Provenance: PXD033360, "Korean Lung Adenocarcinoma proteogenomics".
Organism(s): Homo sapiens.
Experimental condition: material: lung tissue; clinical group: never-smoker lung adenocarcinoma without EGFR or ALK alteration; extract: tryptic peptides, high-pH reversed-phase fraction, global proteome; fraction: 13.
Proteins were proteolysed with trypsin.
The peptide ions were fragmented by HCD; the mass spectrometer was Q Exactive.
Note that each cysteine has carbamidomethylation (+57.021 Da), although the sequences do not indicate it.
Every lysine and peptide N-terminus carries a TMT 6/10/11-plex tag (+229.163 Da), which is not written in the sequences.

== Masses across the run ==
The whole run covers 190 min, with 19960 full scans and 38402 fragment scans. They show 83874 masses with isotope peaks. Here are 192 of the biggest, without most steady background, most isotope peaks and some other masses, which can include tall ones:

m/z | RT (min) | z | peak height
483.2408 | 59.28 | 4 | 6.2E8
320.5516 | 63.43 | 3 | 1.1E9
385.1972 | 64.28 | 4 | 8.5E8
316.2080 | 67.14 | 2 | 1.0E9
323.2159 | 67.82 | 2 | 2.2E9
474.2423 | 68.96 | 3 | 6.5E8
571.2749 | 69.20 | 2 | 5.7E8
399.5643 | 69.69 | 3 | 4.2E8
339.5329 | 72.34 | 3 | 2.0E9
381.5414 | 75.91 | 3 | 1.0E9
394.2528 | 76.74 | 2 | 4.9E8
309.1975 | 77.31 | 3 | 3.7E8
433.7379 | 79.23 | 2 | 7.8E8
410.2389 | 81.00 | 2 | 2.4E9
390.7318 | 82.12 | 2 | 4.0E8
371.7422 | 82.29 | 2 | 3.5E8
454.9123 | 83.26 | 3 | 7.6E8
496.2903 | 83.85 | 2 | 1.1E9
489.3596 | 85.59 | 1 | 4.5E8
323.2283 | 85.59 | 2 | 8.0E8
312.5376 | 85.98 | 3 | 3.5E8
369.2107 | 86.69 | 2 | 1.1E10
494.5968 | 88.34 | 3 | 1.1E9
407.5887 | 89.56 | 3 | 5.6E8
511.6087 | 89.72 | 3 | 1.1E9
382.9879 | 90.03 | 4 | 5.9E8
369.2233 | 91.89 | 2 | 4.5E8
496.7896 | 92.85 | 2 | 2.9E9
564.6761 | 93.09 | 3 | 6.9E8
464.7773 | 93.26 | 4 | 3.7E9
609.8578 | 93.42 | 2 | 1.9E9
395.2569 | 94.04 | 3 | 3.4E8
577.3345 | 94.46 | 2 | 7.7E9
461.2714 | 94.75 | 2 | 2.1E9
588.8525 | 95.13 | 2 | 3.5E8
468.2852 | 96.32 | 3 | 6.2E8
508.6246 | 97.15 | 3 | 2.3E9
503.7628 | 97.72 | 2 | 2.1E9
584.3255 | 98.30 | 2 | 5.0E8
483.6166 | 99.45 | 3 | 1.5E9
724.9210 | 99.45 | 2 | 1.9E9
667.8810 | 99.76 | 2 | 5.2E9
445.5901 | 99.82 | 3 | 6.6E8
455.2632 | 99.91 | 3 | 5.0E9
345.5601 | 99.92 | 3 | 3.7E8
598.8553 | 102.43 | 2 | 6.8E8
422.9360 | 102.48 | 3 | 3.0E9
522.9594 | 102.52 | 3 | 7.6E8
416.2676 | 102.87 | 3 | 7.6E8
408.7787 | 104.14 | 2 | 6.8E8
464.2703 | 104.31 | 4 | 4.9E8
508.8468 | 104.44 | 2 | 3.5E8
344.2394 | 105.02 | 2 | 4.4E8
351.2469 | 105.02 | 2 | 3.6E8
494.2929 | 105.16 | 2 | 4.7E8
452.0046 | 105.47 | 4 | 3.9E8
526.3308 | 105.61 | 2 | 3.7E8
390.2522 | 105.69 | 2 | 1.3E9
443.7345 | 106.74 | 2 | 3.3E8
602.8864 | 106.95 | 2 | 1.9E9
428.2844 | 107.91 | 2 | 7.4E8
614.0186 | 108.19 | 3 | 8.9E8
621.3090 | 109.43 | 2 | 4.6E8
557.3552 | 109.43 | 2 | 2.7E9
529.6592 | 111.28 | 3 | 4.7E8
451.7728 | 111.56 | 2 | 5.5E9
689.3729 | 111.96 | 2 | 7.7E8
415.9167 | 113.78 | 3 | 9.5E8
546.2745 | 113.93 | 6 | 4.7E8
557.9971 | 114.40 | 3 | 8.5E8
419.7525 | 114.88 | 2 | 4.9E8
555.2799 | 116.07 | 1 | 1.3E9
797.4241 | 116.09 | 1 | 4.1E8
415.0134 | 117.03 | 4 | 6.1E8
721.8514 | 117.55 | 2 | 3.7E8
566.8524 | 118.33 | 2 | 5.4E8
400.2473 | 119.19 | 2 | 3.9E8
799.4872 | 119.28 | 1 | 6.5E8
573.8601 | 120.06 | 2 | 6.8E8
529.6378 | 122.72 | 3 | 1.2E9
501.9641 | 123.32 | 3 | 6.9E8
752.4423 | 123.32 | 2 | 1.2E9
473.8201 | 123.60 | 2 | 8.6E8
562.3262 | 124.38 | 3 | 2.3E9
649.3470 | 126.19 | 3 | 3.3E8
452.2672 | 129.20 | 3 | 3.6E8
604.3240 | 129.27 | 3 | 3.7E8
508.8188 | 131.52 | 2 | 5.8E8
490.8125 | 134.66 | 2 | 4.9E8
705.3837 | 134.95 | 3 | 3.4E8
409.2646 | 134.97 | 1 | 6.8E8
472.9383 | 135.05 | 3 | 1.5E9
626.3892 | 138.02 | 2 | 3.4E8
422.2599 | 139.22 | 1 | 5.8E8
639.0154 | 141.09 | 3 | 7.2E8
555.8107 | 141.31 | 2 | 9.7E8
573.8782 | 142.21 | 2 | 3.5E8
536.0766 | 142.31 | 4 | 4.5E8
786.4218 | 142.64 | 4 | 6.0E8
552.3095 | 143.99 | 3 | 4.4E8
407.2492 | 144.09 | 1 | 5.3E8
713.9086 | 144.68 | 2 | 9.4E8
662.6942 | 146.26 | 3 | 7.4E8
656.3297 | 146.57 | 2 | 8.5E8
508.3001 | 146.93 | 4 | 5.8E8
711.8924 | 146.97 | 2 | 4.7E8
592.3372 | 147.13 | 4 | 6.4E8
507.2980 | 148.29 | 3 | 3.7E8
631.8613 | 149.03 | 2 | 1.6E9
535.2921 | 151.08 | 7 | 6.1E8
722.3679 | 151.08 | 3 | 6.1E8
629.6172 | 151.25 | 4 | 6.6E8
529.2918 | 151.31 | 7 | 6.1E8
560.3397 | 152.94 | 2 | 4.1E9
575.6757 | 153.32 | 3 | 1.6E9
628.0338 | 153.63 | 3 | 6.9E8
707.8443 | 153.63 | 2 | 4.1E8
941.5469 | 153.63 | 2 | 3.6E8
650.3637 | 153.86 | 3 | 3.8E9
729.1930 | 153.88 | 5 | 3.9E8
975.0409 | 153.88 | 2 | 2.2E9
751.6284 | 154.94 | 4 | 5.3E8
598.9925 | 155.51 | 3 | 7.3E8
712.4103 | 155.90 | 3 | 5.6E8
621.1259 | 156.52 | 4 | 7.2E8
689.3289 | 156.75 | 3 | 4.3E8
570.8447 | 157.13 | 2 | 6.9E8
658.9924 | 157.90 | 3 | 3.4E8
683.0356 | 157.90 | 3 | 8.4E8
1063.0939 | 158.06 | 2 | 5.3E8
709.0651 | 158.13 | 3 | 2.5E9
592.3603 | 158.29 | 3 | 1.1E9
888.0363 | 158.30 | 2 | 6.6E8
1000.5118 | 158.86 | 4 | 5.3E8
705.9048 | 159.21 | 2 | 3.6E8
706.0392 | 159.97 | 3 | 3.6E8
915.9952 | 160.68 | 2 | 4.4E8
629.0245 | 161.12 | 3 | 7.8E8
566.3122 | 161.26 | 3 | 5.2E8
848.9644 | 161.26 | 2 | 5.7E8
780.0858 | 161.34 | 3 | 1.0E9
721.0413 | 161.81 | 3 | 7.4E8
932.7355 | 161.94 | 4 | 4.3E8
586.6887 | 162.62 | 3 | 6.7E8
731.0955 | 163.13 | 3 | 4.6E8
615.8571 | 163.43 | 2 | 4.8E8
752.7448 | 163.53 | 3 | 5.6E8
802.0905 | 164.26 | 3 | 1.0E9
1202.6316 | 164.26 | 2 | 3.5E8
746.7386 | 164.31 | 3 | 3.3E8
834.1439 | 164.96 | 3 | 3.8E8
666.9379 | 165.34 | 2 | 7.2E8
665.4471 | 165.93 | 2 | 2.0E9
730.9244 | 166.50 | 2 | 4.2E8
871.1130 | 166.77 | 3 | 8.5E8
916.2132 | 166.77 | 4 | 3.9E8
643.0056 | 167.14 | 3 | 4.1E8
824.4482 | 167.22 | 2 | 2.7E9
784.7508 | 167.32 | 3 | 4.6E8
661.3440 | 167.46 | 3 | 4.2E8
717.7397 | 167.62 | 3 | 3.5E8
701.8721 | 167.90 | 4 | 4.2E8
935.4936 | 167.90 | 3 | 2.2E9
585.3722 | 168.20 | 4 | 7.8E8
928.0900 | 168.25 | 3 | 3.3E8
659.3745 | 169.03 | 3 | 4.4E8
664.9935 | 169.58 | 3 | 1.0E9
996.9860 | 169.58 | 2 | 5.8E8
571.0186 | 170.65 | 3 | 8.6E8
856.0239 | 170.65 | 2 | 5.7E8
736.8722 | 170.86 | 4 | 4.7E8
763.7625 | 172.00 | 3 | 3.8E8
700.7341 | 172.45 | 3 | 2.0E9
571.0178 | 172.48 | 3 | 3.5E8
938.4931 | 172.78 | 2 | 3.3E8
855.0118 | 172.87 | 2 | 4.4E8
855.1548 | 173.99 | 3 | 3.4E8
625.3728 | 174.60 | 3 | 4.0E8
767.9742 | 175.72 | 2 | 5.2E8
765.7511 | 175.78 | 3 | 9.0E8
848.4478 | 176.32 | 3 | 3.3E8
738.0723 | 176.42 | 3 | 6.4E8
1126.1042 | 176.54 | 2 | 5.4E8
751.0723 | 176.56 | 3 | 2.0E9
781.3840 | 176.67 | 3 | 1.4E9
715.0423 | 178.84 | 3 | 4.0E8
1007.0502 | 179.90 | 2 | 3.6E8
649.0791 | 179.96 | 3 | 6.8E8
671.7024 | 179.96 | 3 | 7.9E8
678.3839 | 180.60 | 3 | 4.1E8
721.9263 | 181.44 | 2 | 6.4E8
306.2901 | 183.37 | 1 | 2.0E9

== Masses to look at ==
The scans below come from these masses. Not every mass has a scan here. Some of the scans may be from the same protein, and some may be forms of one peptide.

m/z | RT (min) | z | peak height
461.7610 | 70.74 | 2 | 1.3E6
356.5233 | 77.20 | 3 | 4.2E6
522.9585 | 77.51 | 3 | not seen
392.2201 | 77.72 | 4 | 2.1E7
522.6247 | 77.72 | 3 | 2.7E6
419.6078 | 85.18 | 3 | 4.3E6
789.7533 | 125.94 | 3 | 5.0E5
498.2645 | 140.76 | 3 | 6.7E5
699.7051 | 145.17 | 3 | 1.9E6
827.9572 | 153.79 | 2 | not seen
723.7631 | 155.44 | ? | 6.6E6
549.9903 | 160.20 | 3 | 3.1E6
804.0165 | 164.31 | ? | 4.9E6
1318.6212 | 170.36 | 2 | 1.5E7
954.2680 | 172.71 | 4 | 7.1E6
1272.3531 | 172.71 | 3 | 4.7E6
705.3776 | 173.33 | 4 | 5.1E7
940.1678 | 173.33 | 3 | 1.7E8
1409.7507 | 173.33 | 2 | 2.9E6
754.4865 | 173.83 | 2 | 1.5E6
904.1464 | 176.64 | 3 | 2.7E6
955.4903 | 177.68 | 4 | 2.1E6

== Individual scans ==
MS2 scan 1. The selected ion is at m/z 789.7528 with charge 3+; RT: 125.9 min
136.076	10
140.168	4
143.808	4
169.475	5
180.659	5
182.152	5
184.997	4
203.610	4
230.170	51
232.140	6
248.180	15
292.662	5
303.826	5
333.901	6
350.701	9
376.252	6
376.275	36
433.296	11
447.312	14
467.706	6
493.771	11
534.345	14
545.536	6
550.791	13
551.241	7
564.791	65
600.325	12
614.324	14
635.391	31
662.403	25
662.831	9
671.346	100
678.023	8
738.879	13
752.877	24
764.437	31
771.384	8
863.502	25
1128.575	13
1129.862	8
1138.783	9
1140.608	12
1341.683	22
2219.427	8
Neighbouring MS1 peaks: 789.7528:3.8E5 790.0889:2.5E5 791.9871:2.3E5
Matches:
1. NRAEQWNVNYVETSAK, 0.99
Peak assignments:
671.346,b9 2+
564.791,b7 2+
230.170,whole tag
376.275,y1
635.391,y4
764.437,y5
863.502,y6
752.877,b10 2+
1341.683,b9
447.312,y2
534.345,y3
614.324,b8 2+
1128.575,b7
1140.608,y8
136.076,immonium Y
662.831,b9-NH3 2+
350.701,b4 2+

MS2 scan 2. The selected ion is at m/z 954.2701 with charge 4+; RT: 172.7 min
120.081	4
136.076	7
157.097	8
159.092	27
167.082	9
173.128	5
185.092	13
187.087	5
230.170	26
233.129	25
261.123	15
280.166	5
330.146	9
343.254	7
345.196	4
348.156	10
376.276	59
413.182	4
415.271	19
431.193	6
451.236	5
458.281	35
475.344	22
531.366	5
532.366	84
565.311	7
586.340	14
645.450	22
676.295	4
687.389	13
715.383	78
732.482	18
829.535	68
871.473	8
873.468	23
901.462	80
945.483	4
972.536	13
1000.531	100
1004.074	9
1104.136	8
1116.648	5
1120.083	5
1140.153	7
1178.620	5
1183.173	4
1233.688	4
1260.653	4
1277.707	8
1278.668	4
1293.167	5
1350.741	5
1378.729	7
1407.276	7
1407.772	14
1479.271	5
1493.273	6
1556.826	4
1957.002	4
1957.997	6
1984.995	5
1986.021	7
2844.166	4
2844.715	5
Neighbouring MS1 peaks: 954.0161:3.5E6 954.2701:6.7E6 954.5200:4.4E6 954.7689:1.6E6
Matches:
1. LDQEWVPYSTSASLYIRPTFIGTEPSLGVK via the M+1 peak, 0.99
Peak assignments:
1000.531,b6
532.366,y3
901.462,b5
715.383,b4
829.535,y6
376.276,y1
458.281,b2
159.092,immonium W
230.170,whole tag
233.129,internal PY-CO
873.468,a5
645.450,y4
475.344,y2
415.271,y6 2+
732.482,y5
261.123,internal PY
1407.772,y24 2+ iso1
586.340,b3
687.389,a4
972.536,a6
185.092,internal PS
348.156,internal PYS
1004.074,y16 2+
167.082,internal PS-H2O
330.146,internal PYS-H2O
1104.136,y18 2+
157.097,internal GV
1407.276,y24 2+
136.076,immonium Y
343.254,b1
1116.648,y9
1120.083,b17 2+
1260.653,b8
1183.173,y20 2+
120.081,immonium F
1233.688,y21 2+

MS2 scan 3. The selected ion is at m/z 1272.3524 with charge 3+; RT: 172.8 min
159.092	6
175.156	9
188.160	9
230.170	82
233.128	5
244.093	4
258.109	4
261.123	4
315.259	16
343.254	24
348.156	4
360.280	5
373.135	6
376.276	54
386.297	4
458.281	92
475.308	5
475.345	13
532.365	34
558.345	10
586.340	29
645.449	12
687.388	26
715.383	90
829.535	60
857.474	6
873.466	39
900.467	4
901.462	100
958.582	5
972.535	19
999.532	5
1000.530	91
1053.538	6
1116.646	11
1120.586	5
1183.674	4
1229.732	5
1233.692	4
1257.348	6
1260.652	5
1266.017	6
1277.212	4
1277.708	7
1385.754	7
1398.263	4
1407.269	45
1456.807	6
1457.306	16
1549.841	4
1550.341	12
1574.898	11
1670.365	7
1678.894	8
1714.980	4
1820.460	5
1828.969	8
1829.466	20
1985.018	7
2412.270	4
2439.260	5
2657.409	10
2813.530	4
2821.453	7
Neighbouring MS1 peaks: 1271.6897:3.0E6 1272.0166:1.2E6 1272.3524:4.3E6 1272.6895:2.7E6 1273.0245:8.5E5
Matches:
1. LDQEWVPYSTSASLYIRPTFIGTEPSLGVK via the M+2 peak, 0.99
Peak assignments:
901.462,b5
458.281,b2
1000.530,b6
715.383,b4
230.170,whole tag
829.535,y6
376.276,y1
1407.269,y24 2+
873.466,a5
532.365,y3
586.340,b3
687.388,a4
343.254,b1
972.535,a6
315.259,a1
1457.306,y25 2+ iso1
475.345,y2
1550.341,y26 2+ iso1
645.449,y4
1574.898,y13
1116.646,y9
558.345,a3
1277.708,y22 2+ iso1
1456.807,y25 2+
373.135,internal DQE
1266.017,p-NH3 3+
159.092,immonium W
233.128,internal PY-CO
1260.652,b8
958.582,y7
1229.732,y10
1398.263,y24-H2O 2+
348.156,internal PYS
2813.530,y24
1277.212,y22 2+
244.093,internal DQ
258.109,internal QE
261.123,internal PY
1233.692,y21 2+
1549.841,y26 2+

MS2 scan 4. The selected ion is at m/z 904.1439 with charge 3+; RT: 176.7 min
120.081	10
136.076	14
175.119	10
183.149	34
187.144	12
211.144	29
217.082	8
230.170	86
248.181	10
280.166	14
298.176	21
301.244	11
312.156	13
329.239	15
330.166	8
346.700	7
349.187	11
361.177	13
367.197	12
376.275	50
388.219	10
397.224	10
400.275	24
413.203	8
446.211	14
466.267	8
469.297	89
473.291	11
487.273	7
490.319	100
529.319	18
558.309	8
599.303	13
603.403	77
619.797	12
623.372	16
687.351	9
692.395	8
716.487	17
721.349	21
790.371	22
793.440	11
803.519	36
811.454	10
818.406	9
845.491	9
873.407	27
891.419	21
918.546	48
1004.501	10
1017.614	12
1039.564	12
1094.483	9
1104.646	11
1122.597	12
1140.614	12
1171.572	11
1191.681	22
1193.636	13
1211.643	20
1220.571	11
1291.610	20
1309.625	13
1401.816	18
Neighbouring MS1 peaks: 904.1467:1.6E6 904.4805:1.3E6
Matches:
1. VAS[Phospho]PGSTIDTAPLSSVDSLINK, 0.99
Peak assignments:
490.319,y2
469.297,b3-H3PO4
230.170,whole tag
603.403,y3
376.275,y1
918.546,y6
803.519,y5
183.149,internal PL-CO
211.144,internal PL
400.275,b2
1191.681,y9
790.371,b6-H2O
298.176,internal PLS
721.349,b5
891.419,b7-H2O
1211.643,b11-H3PO4
1291.610,b11-H2O
1401.816,y11
716.487,y4
623.372,b5-H3PO4
329.239,b1
280.166,internal PLS-H2O
599.303,internal PLSSVD
1309.625,b11
312.156,internal TID-H2O
1017.614,y7
1140.614,b10-H3PO4
1039.564,b9-H3PO4
301.244,a1
473.291,y2-NH3
1104.646,y8
1220.571,b10-H2O
1004.501,b8-H2O
811.454,b7-H3PO4
330.166,internal TID
217.082,internal DT

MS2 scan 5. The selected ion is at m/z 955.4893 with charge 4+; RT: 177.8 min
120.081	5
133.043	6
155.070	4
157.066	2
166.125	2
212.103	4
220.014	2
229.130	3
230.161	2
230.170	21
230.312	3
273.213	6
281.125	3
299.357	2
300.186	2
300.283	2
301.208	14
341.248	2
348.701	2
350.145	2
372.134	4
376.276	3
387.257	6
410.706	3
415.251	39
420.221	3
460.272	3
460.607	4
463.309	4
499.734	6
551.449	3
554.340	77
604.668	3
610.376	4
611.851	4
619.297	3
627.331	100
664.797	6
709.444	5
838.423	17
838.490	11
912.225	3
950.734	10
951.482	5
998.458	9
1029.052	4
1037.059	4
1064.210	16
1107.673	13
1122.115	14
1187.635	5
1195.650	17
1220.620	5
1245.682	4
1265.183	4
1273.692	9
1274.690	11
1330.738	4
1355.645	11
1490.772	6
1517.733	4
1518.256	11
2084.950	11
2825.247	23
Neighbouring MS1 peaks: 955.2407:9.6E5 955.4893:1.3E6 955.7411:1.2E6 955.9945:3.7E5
Matches:
1. ANPDPNCCLGVFGLSLYTTERDLREVFSK via the M+2 peak, 0.99
Peak assignments:
627.331,b4
554.340,y7 2+
415.251,b2
230.170,whole tag
1195.650,y18 2+
838.423,b6
1064.210,y25 3+
301.208,b1
1122.115,y17 2+
1107.673,y7
1355.645,b22 2+
838.490,y5
950.734,p-NH3 4+
1273.692,y20 2+
998.458,b7
273.213,a1
133.043,immonium C(cam)
387.257,a2
709.444,y4
120.081,immonium F
1265.183,y20-NH3 2+
212.103,internal NP
372.134,internal PNC
1037.059,y15 2+
460.607,y9 3+ iso1
463.309,y2
610.376,y3
611.851,y8 2+
376.276,y1
460.272,y9 3+

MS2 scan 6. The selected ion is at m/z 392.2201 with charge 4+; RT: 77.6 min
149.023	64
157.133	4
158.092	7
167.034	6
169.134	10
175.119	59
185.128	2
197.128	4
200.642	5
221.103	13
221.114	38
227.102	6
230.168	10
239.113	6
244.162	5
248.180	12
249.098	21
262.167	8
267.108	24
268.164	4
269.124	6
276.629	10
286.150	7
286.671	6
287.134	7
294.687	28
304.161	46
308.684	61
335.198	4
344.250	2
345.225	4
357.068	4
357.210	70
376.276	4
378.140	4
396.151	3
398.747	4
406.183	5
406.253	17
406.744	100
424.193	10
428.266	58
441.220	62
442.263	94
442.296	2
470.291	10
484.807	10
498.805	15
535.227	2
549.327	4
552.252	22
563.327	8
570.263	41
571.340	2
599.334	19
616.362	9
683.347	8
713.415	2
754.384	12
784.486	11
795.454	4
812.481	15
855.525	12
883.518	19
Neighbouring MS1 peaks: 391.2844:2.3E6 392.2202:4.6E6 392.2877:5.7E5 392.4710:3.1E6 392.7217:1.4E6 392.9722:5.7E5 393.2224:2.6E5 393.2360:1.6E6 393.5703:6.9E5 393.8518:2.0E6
Matches:
1. RTEPVALEHER, 0.99
Peak assignments:
406.744,b5 2+
442.263,b6 2+
357.210,b4 2+
441.220,y3
308.684,b3 2+
175.119,y1
304.161,y2
570.263,y4
221.114,y3 2+
267.108,internal EH
552.252,y4-H2O
249.098,internal EH-H2O
883.518,b6
599.334,b3-NH3
498.805,b7 2+
812.481,b5
754.384,y6
855.525,a6
784.486,a5
169.134,internal PV-CO
230.168,whole tag
424.193,y3-NH3
276.629,y4-H2O 2+
470.291,b2-NH3
616.362,b3
563.327,b8 2+
683.347,y5
287.134,y2-NH3
158.092,y1-NH3
286.150,y2-H2O
227.102,internal EP
239.113,internal EH-CO
244.162,b2 2+
197.128,internal PV
268.164,internal PVA
378.140,internal EHE-H2O
157.133,internal AL-CO
795.454,b5-NH3
396.151,internal EHE
713.415,b4
185.128,internal AL

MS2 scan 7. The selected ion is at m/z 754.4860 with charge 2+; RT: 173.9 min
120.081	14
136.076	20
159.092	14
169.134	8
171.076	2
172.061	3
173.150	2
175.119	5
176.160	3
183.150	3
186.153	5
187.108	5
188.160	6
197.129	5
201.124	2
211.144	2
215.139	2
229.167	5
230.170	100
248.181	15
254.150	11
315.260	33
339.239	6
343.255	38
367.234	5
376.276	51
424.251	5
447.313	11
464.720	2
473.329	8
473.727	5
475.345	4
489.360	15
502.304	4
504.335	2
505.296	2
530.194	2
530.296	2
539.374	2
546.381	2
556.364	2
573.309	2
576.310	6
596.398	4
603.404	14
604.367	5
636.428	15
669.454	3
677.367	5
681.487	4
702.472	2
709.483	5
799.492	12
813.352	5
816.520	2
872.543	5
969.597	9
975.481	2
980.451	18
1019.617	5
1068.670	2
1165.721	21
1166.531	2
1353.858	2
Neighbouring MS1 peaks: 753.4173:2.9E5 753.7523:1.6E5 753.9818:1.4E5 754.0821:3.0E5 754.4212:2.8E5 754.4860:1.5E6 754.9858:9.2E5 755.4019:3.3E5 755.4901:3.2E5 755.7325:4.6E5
Matches:
1. LPVGLYFIK, 0.99
Peak assignments:
230.170,whole tag
376.276,y1
343.255,b1
315.260,a1
1165.721,y8
136.076,immonium Y
636.428,y3
489.360,y2
120.081,immonium F
799.492,y4
254.150,internal PVG
969.597,y6
169.134,internal PV-CO
367.234,internal PVGL
197.129,internal PV
1019.617,b7
709.483,b5
677.367,internal PVGLYF
872.543,b6
681.487,a5
596.398,b4
530.296,internal PVGLY
539.374,b3
1068.670,y7

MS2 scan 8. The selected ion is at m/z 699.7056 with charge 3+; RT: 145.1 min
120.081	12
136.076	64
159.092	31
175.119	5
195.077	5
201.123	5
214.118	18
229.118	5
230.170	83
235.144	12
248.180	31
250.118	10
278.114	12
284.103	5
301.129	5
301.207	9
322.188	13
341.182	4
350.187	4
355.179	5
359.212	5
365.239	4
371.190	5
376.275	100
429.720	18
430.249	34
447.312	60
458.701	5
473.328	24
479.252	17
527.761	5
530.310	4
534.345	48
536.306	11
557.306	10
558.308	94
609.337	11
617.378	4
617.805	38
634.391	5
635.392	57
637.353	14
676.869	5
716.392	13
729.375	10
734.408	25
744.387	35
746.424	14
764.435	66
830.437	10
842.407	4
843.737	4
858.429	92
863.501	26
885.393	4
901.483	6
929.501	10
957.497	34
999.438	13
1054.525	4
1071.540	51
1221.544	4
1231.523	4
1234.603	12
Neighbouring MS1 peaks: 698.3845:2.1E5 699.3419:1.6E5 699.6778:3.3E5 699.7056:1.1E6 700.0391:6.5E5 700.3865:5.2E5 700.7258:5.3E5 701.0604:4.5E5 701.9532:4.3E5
Against scan 1, the neutral mass is about 270.14 Da lighter. The peaks in common include that scan's y1, y2, y3, y4, y5 and y6. Shifted by that mass: that scan's b7 to 858.429 (b5 here), b9 to 1071.540 (b7 here).
Matches:
1. AEQWNVNYVETSAK, 0.99
Peak assignments:
376.275,y1
558.308,b3
858.429,b5
230.170,whole tag
764.435,y5
136.076,immonium Y
447.312,y2
635.392,y4
1071.540,b7
534.345,y3
744.387,b4
957.497,b6
430.249,b2
159.092,immonium W
863.501,y6
214.118,internal NV
746.424,y5-H2O
716.392,a4
1234.603,b8
278.114,internal NY
250.118,internal NY-CO
929.501,a6
830.437,a5
301.207,b1
229.118,internal VE
201.123,internal VE-CO
301.129,internal WN
530.310,a3
617.378,y4-H2O

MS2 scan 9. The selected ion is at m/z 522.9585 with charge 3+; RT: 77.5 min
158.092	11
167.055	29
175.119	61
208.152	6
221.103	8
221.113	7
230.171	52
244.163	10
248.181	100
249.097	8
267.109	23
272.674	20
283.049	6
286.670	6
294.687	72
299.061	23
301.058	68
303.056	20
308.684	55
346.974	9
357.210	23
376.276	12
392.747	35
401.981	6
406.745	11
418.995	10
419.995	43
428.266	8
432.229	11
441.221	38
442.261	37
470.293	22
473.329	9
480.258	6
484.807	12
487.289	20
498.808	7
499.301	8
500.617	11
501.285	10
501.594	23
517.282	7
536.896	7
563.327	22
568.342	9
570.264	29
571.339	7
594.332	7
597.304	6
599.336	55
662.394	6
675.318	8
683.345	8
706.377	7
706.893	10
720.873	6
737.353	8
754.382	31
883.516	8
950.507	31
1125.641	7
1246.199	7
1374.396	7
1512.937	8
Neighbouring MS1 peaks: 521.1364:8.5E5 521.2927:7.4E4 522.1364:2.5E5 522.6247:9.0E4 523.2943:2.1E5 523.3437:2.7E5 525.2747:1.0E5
Matches:
1. RTEPVALEHER via the M+1 peak, 0.99
Peak assignments:
175.119,y1
308.684,b3 2+
599.336,b3-NH3
230.171,whole tag
441.221,y3
442.261,b6 2+
754.382,y6
950.507,y8
570.264,y4
357.210,b4 2+
470.293,b2-NH3
563.327,b8 2+
406.745,b5 2+
158.092,y1-NH3
244.163,b2 2+
683.345,y5
737.353,y6-NH3
883.516,b6
1125.641,b8
221.113,y3 2+
498.808,b7 2+

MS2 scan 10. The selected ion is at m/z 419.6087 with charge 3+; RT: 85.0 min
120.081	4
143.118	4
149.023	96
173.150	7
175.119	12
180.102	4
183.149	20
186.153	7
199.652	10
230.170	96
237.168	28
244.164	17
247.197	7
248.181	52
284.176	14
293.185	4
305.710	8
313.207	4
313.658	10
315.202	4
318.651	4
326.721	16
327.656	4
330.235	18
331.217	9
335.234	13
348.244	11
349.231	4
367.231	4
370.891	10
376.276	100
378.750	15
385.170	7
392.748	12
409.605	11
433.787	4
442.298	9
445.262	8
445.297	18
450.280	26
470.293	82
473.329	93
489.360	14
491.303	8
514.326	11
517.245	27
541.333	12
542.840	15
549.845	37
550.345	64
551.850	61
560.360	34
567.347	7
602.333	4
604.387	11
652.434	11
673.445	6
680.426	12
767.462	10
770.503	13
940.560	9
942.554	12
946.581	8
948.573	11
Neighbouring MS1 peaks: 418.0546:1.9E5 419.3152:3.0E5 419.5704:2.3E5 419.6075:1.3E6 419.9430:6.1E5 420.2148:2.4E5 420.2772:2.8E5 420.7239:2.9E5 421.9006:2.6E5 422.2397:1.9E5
Matches:
1. TRPISPK, 0.99
Peak assignments:
376.276,y1
230.170,whole tag
473.329,y2
470.293,b2-NH3
560.360,y3
237.168,y2 2+
244.164,b2 2+
284.176,b3-NH3 2+
770.503,y5
680.426,b4-NH3
392.748,b5 2+
767.462,b5-NH3
331.217,b1
567.347,b3-NH3
673.445,y4
349.231,b4 2+

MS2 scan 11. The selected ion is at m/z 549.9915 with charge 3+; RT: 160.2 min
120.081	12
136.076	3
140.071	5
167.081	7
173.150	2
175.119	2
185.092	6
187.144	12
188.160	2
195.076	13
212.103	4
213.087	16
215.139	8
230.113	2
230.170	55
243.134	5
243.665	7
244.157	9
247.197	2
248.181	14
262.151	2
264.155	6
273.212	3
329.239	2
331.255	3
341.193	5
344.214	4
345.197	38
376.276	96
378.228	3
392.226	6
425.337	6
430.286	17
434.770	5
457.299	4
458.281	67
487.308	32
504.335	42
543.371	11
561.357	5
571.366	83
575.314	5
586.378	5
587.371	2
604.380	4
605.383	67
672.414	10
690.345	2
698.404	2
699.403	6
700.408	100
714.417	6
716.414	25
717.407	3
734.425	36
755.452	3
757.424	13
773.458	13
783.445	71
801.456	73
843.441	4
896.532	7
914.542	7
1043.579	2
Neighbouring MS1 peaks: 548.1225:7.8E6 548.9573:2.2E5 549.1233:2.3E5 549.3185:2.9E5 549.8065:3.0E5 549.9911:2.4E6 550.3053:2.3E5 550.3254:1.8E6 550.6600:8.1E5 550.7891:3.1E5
Matches:
1. DLLETIETQK, 0.99
Peak assignments:
700.408,b4
376.276,y1
571.366,b3
801.456,b5
783.445,b5-H2O
458.281,b2
605.383,y3
230.170,whole tag
504.335,y2
345.197,b1
734.425,y4
487.308,y2-NH3
716.414,y4-H2O
430.286,a2
773.458,a5
187.144,internal TI-CO
543.371,a3
672.414,a4
244.157,y2-NH3 2+
215.139,internal TI
914.542,b6
896.532,b6-H2O
243.134,internal LE
212.103,internal TQ-H2O
230.113,internal TQ
1043.579,b7
587.371,y3-H2O

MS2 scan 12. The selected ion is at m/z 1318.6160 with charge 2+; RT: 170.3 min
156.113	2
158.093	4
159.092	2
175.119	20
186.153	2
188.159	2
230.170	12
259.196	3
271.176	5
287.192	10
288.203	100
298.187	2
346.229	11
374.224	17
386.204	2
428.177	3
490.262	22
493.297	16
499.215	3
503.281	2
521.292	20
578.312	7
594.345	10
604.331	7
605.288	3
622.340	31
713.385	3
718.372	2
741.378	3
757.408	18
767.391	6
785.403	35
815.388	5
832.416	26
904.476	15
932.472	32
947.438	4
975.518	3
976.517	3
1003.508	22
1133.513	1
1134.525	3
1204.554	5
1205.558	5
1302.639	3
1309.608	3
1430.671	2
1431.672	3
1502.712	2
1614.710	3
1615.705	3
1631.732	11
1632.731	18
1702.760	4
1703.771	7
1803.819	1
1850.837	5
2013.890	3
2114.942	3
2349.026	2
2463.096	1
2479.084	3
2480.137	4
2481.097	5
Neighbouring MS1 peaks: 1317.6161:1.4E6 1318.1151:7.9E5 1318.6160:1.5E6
Matches: no reliable match

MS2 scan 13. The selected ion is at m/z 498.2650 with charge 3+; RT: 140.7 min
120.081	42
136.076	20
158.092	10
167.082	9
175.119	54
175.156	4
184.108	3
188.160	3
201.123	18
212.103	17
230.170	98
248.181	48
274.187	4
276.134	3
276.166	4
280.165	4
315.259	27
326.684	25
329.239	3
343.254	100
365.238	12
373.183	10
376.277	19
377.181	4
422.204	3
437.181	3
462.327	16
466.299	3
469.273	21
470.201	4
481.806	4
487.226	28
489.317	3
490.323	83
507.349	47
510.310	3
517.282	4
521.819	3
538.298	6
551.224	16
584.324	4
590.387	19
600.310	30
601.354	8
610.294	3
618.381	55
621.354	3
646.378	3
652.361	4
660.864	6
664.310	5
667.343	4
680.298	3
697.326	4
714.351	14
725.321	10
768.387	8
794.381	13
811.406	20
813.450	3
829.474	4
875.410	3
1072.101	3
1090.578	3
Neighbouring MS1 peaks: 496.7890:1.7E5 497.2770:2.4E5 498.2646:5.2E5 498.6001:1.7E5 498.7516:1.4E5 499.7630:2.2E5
Matches:
1. LFQPNLNM[Oxidation]DR, 0.99
Peak assignments:
343.254,b1
230.170,whole tag
490.323,b2
618.381,b3
175.119,y1
120.081,immonium F
600.310,y5-CH4SO
487.226,y4-CH4SO
315.259,a1
811.406,y7-CH4SO
590.387,a3
212.103,internal PN
462.327,a2
551.224,y4
714.351,y6-CH4SO
373.183,y3-CH4SO
158.092,y1-NH3
601.354,b3-NH3
664.310,y5
829.474,b5
437.181,y3
184.108,internal PN-CO
276.134,internal FQ
875.410,y7

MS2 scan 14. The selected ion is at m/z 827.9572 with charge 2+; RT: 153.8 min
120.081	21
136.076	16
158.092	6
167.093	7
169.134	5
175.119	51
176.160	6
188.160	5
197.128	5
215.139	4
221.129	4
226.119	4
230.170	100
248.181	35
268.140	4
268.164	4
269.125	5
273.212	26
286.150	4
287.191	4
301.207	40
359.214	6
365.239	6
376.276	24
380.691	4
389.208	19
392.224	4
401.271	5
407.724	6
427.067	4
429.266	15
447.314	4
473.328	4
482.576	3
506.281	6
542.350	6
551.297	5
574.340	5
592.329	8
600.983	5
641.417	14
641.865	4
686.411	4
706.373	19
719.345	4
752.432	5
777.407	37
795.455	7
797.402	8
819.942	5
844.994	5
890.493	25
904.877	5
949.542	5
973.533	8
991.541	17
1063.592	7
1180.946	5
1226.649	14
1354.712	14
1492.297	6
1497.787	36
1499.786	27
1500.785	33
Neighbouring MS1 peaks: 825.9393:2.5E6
Matches:
1. AQYNALTLTFQR, 0.99
Peak assignments:
230.170,whole tag
175.119,y1
301.207,b1
777.407,b5
273.212,a1
890.493,b6
120.081,immonium F
706.373,b4
991.541,b7
136.076,immonium Y
429.266,b2
1226.649,y10
1354.712,y11
592.329,b3
973.533,b7-H2O
1063.592,y9
158.092,y1-NH3
551.297,y4
401.271,a2
949.542,y8
197.128,internal LT-H2O
286.150,y2-NH3
215.139,internal LT

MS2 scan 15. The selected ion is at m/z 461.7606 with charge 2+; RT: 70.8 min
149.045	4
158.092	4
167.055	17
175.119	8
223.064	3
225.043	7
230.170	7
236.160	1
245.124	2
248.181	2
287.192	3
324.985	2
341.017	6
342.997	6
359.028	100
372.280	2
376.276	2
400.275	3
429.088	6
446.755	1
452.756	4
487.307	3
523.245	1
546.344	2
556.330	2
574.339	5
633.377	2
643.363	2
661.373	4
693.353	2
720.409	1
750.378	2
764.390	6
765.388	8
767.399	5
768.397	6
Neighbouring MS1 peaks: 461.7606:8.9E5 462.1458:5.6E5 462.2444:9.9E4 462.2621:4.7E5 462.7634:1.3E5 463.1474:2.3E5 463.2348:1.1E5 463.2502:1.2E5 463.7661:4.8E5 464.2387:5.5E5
Matches:
1. GLSSSSR, 0.99
Peak assignments:
175.119,y1
230.170,whole tag
574.339,b4
661.373,b5
158.092,y1-NH3
452.756,p-H2O 2+
287.192,b1
487.307,b3
400.275,b2
643.363,b5-H2O
633.377,a5
372.280,a2
245.124,y2-NH3
546.344,a4
556.330,b4-H2O
523.245,y5

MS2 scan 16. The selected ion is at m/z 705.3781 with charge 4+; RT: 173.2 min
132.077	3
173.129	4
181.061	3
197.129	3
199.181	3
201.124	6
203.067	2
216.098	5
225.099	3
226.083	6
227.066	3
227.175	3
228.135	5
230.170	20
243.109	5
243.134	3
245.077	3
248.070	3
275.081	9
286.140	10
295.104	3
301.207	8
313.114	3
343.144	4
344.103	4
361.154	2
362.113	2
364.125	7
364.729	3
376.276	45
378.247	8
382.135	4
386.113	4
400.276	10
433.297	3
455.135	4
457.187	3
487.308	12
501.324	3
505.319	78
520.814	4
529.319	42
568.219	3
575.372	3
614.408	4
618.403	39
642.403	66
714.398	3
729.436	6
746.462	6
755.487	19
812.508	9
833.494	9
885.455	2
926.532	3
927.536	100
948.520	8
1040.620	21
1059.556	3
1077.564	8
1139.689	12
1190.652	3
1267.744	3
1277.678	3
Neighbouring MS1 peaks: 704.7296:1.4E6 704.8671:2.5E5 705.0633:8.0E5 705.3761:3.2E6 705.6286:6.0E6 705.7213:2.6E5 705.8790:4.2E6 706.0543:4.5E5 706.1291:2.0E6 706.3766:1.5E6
Matches:
1. AVELLGDIVQNCSLEDSQIEK, 0.99
Peak assignments:
927.536,b7
505.319,y2
642.403,b4
376.276,y1
529.319,b3
618.403,y3
1040.620,b8
230.170,whole tag
755.487,b5
1139.689,b9
487.308,y2-H2O
400.276,b2
286.140,internal LGD
833.494,y5
275.081,internal NC
812.508,b6
948.520,y6
1077.564,y7
301.207,b1
201.124,internal SL
746.462,y4
729.436,y4-NH3
216.098,internal SQ
243.109,internal QN
228.135,internal VQ
344.103,internal NCS-H2O
614.408,a4
343.144,internal CSL-H2O
173.129,internal SL-CO
1267.744,b10
243.134,internal EL
227.066,internal ED-H2O
1277.678,y9
501.324,a3
364.729,y4-H2O 2+
227.175,internal LL
1059.556,y7-H2O
1190.652,y8
245.077,internal ED
248.070,internal CS
199.181,internal LL-CO
203.067,internal DS
362.113,internal NCS
361.154,internal CSL

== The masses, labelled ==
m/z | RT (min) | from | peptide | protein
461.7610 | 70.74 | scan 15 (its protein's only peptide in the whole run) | GLSSSSR | BIN2 (rests on one peptide)
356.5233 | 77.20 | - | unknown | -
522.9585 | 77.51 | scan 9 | RTEPVALEHER via the M+1 peak | ABHD12
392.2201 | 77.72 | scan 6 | RTEPVALEHER | ABHD12
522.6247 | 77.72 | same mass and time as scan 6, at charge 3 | RTEPVALEHER | ABHD12
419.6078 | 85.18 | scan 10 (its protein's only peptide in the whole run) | TRPISPK | PBX1 (or a close relative) (rests on one peptide)
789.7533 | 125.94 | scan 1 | NRAEQWNVNYVETSAK | RALA
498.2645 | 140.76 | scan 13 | LFQPNLNM[Oxidation]DR | BCAT1
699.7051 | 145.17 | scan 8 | AEQWNVNYVETSAK | RALA
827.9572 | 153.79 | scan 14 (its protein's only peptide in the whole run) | AQYNALTLTFQR | STX11 (rests on one peptide)
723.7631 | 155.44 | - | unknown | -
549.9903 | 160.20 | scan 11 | DLLETIETQK | GCC1
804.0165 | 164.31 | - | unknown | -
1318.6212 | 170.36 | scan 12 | unknown | -
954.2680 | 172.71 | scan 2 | LDQEWVPYSTSASLYIRPTFIGTEPSLGVK via the M+1 peak | BCAT1
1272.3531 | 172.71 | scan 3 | LDQEWVPYSTSASLYIRPTFIGTEPSLGVK via the M+2 peak | BCAT1
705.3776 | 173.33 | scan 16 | AVELLGDIVQNCSLEDSQIEK | UQCRC1
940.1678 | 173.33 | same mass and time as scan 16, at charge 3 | AVELLGDIVQNCSLEDSQIEK | UQCRC1
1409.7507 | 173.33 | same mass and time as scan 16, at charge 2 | AVELLGDIVQNCSLEDSQIEK | UQCRC1
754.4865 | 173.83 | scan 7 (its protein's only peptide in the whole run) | LPVGLYFIK | ITGA4 (rests on one peptide)
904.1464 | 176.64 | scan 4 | VAS[Phospho]PGSTIDTAPLSSVDSLINK | CGN
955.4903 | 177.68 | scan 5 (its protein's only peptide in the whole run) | ANPDPNCCLGVFGLSLYTTERDLREVFSK via the M+2 peak | TRA2B (rests on one peptide)

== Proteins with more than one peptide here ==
- Scans 1 and 8: 2 peptides of Ras-related protein Ral-A (RALA, P11233). These scans cover residues 144-159 of its 206 residues.
- Scans 2, 3 and 13: 2 peptides of Branched-chain-amino-acid aminotransferase, cytosolic (BCAT1, P54687). These scans cover residues 110-119 and 147-176 of its 386 residues.